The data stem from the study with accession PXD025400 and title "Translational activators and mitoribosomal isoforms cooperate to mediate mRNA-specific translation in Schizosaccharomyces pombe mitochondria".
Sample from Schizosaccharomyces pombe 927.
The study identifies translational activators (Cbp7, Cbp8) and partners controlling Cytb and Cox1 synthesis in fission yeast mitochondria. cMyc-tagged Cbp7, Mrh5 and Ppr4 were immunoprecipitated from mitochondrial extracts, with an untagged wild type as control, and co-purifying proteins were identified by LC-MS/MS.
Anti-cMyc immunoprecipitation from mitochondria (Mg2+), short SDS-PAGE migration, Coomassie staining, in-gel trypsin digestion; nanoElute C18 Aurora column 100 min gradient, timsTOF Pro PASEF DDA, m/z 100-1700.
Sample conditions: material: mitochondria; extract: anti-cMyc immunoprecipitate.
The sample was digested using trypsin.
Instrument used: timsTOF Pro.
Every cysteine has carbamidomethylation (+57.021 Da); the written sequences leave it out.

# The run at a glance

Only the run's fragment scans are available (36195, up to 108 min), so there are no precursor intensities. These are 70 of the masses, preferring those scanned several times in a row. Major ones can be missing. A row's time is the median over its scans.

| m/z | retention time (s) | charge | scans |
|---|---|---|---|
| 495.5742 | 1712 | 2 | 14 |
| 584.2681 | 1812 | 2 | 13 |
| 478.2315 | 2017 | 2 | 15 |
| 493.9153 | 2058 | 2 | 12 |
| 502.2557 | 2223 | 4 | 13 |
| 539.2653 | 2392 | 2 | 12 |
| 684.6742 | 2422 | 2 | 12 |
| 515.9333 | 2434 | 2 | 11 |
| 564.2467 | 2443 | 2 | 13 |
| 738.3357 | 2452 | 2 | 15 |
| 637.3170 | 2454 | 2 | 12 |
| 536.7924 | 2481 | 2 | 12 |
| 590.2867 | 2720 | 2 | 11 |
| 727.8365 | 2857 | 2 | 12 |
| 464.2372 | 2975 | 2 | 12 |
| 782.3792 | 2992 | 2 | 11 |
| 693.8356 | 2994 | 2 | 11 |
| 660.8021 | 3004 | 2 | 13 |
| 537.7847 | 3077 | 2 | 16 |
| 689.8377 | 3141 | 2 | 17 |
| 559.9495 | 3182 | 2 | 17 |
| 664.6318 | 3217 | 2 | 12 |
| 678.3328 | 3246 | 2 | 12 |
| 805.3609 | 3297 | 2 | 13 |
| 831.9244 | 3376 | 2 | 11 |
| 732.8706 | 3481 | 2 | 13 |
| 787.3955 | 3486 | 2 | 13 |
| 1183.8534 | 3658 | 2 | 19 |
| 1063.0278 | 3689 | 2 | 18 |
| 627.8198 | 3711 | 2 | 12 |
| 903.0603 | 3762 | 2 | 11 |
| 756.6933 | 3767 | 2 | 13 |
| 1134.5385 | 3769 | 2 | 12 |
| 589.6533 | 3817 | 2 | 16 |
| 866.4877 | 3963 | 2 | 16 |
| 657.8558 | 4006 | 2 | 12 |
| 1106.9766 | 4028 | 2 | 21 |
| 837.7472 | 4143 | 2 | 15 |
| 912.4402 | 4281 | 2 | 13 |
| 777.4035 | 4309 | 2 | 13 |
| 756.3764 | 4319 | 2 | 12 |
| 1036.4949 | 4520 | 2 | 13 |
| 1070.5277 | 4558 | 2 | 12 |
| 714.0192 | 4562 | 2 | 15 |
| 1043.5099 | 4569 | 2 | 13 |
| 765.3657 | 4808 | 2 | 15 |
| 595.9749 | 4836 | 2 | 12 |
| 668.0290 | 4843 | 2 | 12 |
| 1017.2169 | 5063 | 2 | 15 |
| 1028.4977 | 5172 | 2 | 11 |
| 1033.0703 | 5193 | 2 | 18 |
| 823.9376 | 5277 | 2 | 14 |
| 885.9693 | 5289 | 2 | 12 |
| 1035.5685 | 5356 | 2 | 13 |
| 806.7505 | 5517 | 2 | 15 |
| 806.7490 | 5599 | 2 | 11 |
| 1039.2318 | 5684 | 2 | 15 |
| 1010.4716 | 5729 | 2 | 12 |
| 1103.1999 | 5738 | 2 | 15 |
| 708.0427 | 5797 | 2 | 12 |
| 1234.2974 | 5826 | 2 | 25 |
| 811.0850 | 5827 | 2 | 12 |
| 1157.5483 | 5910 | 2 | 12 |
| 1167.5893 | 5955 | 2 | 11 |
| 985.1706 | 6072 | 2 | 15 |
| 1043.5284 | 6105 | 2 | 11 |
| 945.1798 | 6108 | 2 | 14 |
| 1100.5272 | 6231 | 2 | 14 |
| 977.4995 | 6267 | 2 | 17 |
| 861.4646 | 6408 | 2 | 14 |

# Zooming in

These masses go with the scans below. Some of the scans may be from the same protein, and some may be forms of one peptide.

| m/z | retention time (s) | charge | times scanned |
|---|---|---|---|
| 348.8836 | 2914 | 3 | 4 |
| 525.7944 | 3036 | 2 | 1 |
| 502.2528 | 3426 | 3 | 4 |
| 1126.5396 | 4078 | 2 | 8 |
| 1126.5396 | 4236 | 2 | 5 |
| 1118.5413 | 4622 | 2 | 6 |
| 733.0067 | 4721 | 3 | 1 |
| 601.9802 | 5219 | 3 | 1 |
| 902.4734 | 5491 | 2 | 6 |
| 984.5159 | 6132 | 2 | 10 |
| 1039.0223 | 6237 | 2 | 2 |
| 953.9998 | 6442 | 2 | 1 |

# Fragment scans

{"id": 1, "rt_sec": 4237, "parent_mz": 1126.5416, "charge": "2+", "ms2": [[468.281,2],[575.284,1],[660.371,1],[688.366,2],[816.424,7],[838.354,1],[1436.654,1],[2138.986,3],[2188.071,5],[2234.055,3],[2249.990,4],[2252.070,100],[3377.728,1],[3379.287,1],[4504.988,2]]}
Proposed peptide: IPSAVGYQPTLATDMGAM[Oxidation]QER
Assignment confidence: 0.45
Could also be: IPSAVGYQPTLATDM[Oxidation]GAMQER (prob. 0.45)
Matched peaks under the best match:
468.281 b5
660.371 a7
688.366 b7
816.424 b8
838.354 y7
1436.654 y13
2138.986 y20
2252.070 precursor

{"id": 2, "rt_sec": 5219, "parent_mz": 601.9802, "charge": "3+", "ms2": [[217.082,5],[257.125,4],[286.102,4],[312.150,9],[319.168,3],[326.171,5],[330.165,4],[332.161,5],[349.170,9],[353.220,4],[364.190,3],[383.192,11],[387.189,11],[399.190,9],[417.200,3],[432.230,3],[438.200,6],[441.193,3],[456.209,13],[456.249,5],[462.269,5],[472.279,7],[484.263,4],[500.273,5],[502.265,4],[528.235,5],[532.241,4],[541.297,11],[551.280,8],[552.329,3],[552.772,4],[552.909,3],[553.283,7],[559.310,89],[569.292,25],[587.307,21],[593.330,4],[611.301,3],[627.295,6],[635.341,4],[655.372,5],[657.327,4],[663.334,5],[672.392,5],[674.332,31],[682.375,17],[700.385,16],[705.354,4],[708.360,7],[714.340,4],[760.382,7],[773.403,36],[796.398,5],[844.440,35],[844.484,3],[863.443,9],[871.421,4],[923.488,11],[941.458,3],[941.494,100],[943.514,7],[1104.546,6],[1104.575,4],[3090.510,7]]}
Proposed peptide: SISELGIYPAVDPLDSK
Assignment confidence: 0.98
Matched peaks:
217.082 int. SE
326.171 int. DPL
330.165 int. ISE
332.161 int. YPA
349.170 y3
383.192 int. PAVD
387.189 int. SELG
399.190 b4-H2O
417.200 b4
441.193 int. DPLD
541.297 y5-H2O
552.772 y10++
559.310 y5
569.292 b6-H2O
587.307 b6
593.330 int. PAVDPL
672.392 a7
674.332 y6
682.375 b7-H2O
700.385 b7
773.403 y7
844.440 y8
863.443 b8
923.488 y9-H2O
941.494 y9
1104.546 y10

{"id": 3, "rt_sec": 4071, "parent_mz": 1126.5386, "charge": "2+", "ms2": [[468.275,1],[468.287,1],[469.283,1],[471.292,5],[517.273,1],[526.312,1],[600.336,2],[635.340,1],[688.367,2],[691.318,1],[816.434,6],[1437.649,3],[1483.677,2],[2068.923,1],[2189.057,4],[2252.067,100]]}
Proposed peptide: IPSAVGYQPTLATDM[Oxidation]GAMQER
Assignment confidence: 0.55
Matched peaks:
468.287 b5
688.367 b7
691.318 y6
816.434 b8
2252.067 precursor

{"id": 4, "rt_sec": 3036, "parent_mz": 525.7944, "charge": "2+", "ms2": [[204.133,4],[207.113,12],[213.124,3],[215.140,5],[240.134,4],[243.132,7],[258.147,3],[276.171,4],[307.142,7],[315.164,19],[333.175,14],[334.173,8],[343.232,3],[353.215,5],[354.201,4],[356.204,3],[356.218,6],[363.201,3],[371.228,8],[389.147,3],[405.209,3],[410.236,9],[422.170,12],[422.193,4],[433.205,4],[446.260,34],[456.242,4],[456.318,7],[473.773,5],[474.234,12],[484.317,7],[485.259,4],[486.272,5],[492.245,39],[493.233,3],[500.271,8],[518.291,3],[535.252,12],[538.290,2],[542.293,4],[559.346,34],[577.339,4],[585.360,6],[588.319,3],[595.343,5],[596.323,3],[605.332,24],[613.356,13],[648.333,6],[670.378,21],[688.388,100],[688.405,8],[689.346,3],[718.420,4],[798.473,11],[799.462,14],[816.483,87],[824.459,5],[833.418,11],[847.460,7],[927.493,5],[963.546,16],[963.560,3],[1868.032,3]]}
Proposed peptide: SFKEILEGK
Assignment confidence: 0.99
Matched peaks:
204.133 y2
207.113 a2
215.140 int. EI-CO
240.134 int. KE-H2O
243.132 int. EI
258.147 int. KE
276.171 int. FK
315.164 y3-H2O
333.175 y3
356.218 int. EIL
363.201 b3
371.228 int. KEI
446.260 y4
473.773 y8-NH3++
474.234 b4-H2O
485.259 int. EILE
492.245 b4
559.346 y5
605.332 b5
670.378 y6-H2O
688.388 y6
718.420 b6
798.473 y7-H2O
799.462 y7-NH3
816.483 y7
847.460 b7
963.546 y8

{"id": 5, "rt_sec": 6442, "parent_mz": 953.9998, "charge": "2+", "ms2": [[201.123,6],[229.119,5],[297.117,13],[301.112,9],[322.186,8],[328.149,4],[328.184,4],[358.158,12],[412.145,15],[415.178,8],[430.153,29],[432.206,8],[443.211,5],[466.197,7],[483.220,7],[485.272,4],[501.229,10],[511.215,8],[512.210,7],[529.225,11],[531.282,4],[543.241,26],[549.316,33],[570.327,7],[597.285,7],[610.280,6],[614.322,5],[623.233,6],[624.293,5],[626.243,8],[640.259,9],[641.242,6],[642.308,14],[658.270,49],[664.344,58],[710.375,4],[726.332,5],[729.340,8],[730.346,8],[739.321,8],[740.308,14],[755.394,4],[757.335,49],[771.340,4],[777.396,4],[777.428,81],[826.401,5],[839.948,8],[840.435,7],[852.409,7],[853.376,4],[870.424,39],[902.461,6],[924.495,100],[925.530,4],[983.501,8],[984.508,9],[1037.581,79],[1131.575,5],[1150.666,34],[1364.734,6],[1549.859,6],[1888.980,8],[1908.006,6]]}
Proposed peptide: DIEGQDVLLFIDNIFR
Assignment confidence: 0.99
Matched peaks:
201.123 a2
229.119 b2
322.186 y2
358.158 b3
415.178 b4
543.241 b5
549.316 y4
640.259 b6-H2O
641.242 b6-NH3
658.270 b6
664.344 y5
729.340 a7
739.321 b7-H2O
740.308 b7-NH3
757.335 b7
777.428 y6
839.948 y14++
852.409 b8-H2O
870.424 b8
924.495 y7
983.501 b9
984.508 b9 M+1
1037.581 y8
1150.666 y9
1549.859 y13

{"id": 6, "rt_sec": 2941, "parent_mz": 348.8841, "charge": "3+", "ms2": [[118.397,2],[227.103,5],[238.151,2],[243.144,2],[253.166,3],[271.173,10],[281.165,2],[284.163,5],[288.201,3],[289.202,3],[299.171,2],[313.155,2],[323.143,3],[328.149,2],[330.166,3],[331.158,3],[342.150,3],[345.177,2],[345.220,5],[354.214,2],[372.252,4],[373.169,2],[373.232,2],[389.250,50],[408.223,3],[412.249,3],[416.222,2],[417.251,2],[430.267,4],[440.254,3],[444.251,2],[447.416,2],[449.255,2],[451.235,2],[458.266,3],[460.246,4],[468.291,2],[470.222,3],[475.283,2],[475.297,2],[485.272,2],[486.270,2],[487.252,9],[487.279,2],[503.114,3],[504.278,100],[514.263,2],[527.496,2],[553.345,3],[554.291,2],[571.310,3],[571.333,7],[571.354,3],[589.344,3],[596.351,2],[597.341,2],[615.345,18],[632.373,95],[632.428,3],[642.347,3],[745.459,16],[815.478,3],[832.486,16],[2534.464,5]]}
Proposed peptide: LVSLKDTIR
Assignment confidence: 0.99
Matched peaks:
271.173 y2-NH3
288.201 y2
330.166 int. DTI
345.177 int. KDT
373.232 y6++
389.250 y3
486.270 y4-H2O
487.252 y4-NH3
504.278 y4
615.345 y5-NH3
632.373 y5
745.459 y6
832.486 y7

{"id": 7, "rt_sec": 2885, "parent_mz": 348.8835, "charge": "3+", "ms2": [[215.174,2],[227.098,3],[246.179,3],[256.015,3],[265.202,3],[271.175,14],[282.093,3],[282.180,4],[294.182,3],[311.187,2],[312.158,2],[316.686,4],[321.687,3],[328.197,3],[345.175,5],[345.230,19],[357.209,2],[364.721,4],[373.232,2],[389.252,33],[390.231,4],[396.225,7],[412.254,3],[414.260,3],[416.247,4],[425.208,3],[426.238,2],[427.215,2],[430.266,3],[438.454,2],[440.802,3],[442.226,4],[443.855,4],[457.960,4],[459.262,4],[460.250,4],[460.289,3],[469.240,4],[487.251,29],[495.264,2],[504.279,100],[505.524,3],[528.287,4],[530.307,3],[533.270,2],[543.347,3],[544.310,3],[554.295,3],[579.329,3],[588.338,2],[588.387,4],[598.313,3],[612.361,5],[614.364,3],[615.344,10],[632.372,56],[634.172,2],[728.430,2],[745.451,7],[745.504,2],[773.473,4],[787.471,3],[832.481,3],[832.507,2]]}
The same precursor as scan 6. Shared peaks include scan 6's y3, y4, y5, y6, y6++ and y7.
Proposed peptide: LVSLKDTIR
Assignment confidence: 0.99
Matched peaks:
271.175 y2-NH3
282.180 b3-H2O
316.686 y5++
345.175 int. KDT
364.721 y6-NH3++
373.232 y6++
389.252 y3
487.251 y4-NH3
504.279 y4
614.364 y5-H2O
615.344 y5-NH3
632.372 y5
728.430 y6-NH3
745.451 y6
832.481 y7

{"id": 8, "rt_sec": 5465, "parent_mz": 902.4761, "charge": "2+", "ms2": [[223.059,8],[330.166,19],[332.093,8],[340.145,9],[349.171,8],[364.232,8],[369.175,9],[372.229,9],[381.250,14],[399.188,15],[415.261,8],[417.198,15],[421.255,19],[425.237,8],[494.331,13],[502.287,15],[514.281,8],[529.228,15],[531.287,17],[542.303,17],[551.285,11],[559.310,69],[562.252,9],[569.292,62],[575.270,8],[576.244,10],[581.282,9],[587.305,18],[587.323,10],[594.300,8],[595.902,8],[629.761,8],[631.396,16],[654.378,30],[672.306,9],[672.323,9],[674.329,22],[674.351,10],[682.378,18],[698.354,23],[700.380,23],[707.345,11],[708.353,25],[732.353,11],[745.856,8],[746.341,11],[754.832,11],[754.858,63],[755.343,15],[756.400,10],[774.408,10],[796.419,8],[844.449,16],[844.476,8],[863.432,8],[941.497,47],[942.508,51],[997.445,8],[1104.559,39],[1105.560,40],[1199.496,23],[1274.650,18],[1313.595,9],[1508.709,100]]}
The same neutral mass as scan 2, at another charge, but 4 min later. The peaks in common include that scan's b6, b7, y3, y5, y6, y8, y9 and y10.
Proposed peptide: SISELGIYPAVDPLDSK
Assignment confidence: 0.98
Matched peaks:
330.166 int. ISE
349.171 y3
399.188 b4-H2O
417.198 b4
425.237 int. VDPL
559.310 y5
569.292 b6-H2O
587.305 b6
674.329 y6
682.378 b7-H2O
700.380 b7
844.449 y8
941.497 y9
942.508 b9-H2O
1104.559 y10
1105.560 y10 M+1
1274.650 y12

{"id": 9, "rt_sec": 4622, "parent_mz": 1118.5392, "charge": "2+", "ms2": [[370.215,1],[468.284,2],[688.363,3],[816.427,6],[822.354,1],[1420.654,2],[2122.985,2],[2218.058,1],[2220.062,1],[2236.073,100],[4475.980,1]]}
Proposed peptide: IPSAVGYQPTLATDMGAMQER
Assignment confidence: 0.90
Matched peaks:
468.284 b5
688.363 b7
816.427 b8
822.354 y7
1420.654 y13
2122.985 y20
2236.073 precursor

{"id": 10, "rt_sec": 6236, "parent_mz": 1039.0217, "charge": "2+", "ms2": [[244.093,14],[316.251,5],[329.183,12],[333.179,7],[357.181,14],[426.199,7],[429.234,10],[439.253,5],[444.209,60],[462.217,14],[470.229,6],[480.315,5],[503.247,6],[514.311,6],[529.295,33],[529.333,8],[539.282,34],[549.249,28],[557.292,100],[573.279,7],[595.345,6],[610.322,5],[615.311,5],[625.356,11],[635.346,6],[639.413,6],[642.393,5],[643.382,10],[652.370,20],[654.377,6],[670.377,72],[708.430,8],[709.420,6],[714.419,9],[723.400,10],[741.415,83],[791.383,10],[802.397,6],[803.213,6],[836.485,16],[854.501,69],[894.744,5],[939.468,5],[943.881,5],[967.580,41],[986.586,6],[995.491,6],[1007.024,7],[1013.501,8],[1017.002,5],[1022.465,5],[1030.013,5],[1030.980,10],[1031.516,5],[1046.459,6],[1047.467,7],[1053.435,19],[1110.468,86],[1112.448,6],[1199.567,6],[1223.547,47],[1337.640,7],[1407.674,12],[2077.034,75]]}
Proposed peptide: SLQDIIAILGM[Oxidation]DELSEADK
Assignment confidence: 0.99
Matched peaks:
244.093 int. QD
329.183 b3
333.179 y3
426.199 b4-H2O
444.209 b4
462.217 y4
529.295 a5
539.282 b5-H2O
549.249 y5
557.292 b5
652.370 b6-H2O
670.377 b6
723.400 b7-H2O
741.415 b7
791.383 y7
836.485 b8-H2O
854.501 b8
967.580 b9
995.491 y18++
1007.024 precursor-CH4SO++
1030.013 precursor-H2O++
1046.459 y10-CH4SO
1047.467 y10-CH4SO M+1
1053.435 y9
1110.468 y10
1223.547 y11
1407.674 y13
2077.034 precursor

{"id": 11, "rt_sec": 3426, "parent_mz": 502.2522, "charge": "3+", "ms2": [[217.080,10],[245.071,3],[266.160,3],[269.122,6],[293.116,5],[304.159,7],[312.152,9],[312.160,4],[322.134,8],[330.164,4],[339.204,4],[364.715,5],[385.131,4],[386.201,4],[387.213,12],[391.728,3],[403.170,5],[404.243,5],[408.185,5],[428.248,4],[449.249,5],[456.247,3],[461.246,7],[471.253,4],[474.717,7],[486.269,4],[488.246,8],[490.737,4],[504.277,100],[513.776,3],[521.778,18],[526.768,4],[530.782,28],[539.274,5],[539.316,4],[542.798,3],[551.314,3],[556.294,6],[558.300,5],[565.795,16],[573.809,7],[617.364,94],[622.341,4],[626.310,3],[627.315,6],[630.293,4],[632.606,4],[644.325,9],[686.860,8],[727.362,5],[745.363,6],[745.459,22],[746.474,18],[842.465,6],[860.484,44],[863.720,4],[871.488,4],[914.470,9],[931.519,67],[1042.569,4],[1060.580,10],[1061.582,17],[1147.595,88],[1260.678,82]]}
Proposed peptide: DELSEADKLTVER
Assignment confidence: 0.99
Matched peaks:
217.080 a2
304.159 y2
330.164 a3
364.715 y6-NH3++
386.201 y3-NH3
428.248 int. ADKL
486.269 y4-H2O
504.277 y4
521.778 y9-H2O++
530.782 y9++
565.795 y10-NH3++
617.364 y5
622.341 y11-NH3++
686.860 y12-NH3++
745.459 y6
842.465 y7-H2O
860.484 y7
931.519 y8
1042.569 y9-H2O
1060.580 y9
1147.595 y10
1260.678 y11

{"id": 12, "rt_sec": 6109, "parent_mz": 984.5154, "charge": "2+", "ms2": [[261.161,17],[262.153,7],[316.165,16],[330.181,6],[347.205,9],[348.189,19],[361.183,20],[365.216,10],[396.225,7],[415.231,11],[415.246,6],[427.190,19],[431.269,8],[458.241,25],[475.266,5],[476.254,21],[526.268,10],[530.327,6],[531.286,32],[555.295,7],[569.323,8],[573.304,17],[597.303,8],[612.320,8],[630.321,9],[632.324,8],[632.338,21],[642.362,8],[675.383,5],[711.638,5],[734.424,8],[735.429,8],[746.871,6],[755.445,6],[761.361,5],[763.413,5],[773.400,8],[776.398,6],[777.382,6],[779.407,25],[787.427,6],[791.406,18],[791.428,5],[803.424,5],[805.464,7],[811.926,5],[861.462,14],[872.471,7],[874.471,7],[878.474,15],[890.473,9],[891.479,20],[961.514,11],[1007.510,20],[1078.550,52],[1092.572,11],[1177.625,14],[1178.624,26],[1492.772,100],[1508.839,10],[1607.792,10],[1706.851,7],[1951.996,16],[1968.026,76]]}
Proposed peptide: FLSQPFAVAEVFTGIEGR
Assignment confidence: 0.99
Matched peaks:
261.161 b2
316.165 int. PFA
330.181 b3-H2O
348.189 b3
361.183 y3
415.231 int. PFAV
458.241 b4-H2O
476.254 b4
531.286 y5
555.295 b5-H2O
573.304 b5
632.338 y6
763.413 a7
773.400 b7-H2O
779.407 y7
791.406 b7
861.462 y8-NH3
872.471 b8-H2O
878.474 y8
890.473 b8
961.514 b9
1007.510 y9
1078.550 y10
1177.625 y11
1492.772 y14
1968.026 precursor

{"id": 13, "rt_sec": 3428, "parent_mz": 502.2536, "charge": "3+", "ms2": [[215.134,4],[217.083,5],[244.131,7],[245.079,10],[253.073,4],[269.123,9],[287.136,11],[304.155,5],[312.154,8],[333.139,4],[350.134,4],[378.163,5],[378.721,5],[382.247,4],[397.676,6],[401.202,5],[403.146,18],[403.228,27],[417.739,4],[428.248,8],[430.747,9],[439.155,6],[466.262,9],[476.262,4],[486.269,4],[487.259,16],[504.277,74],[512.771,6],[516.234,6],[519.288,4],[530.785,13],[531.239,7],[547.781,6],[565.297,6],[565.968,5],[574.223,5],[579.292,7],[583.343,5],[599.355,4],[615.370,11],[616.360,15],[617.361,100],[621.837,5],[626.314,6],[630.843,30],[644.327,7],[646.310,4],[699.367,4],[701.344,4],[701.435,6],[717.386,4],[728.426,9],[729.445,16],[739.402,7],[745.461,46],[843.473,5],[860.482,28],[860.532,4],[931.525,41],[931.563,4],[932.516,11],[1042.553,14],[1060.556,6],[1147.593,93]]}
The same precursor as scan 11 and at about the same time. The peaks in common include scan 11's y4, y5, y6, y7, y8, y9, y9++ and y10.
Proposed peptide: DELSEADKLTVER
Assignment confidence: 0.99
Matched peaks:
217.083 a2
244.131 y4-NH3++
245.079 b2
287.136 y2-NH3
401.202 int. LSEA
403.146 int. SEAD
403.228 y3
428.248 int. ADKL
430.747 y7++
466.262 y8++
486.269 y4-H2O
487.259 y4-NH3
504.277 y4
530.785 y9++
565.297 y10-H2O++
599.355 y5-H2O
617.361 y5
621.837 y11-H2O++
630.843 y11++
728.426 y6-NH3
745.461 y6
843.473 y7-NH3
860.482 y7
931.525 y8
1042.553 y9-H2O
1060.556 y9
1147.593 y10

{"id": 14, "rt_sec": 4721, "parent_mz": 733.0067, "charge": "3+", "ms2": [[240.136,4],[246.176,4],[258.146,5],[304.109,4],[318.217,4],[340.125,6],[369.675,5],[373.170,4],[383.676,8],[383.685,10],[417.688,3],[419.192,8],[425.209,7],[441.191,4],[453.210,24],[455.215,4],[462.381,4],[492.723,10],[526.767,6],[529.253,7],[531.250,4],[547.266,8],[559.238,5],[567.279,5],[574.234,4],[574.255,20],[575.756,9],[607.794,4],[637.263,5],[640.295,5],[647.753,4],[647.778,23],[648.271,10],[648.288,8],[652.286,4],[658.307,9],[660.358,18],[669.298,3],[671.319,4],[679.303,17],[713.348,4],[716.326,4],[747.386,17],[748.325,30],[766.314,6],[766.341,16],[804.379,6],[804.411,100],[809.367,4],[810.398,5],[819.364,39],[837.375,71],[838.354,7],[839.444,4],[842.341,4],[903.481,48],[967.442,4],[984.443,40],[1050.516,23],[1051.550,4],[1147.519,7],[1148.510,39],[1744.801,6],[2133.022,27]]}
Proposed peptide: HDSLPESAFYM[Oxidation]VGSIDDAVK
Assignment confidence: 0.99
Matched peaks:
240.136 int. GSI-H2O
258.146 int. GSI
340.125 b3
373.170 int. GSID
383.676 b7++
419.192 b8++
453.210 b4
492.723 b9++
529.253 y5-H2O
547.266 y5
574.255 b10++
647.778 b11++
660.358 y6
679.303 b6
747.386 y7
748.325 b7-H2O
766.341 b7
804.411 y8
819.364 b8-H2O
837.375 b8
903.481 y9
984.443 b9
1050.516 y10
1147.519 b10
1744.801 y16

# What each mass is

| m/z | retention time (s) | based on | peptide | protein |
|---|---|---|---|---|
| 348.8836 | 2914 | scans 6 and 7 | LVSLKDTIR | atp2 |
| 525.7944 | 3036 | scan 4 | SFKEILEGK | atp2 |
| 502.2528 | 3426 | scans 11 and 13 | DELSEADKLTVER | atp2 |
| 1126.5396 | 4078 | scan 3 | IPSAVGYQPTLATDM[Oxidation]GAMQER (uncertain) | atp2, if the peptide is right |
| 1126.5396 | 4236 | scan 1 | IPSAVGYQPTLATDMGAM[Oxidation]QER (site uncertain) | atp2 |
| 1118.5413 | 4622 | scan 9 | IPSAVGYQPTLATDMGAMQER | atp2 |
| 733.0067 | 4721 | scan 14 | HDSLPESAFYM[Oxidation]VGSIDDAVK | atp2 |
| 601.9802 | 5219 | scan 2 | SISELGIYPAVDPLDSK | atp2 |
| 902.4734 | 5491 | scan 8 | SISELGIYPAVDPLDSK | atp2 |
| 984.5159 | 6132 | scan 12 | FLSQPFAVAEVFTGIEGR | atp2 |
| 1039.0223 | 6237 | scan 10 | SLQDIIAILGM[Oxidation]DELSEADK | atp2 |
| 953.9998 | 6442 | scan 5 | DIEGQDVLLFIDNIFR | atp2 |

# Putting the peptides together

- Scans 1, 2, 4, 5, 6, 7, 8, 9, 10, 11, 12, 13 and 14: 9 peptides of ATP synthase subunit beta, mitochondrial (atp2, P22068). These scans cover residues 291-306, 321-341, 384-400, 429-452 and 459-514 of its 525 residues. Scan 3 may belong here too.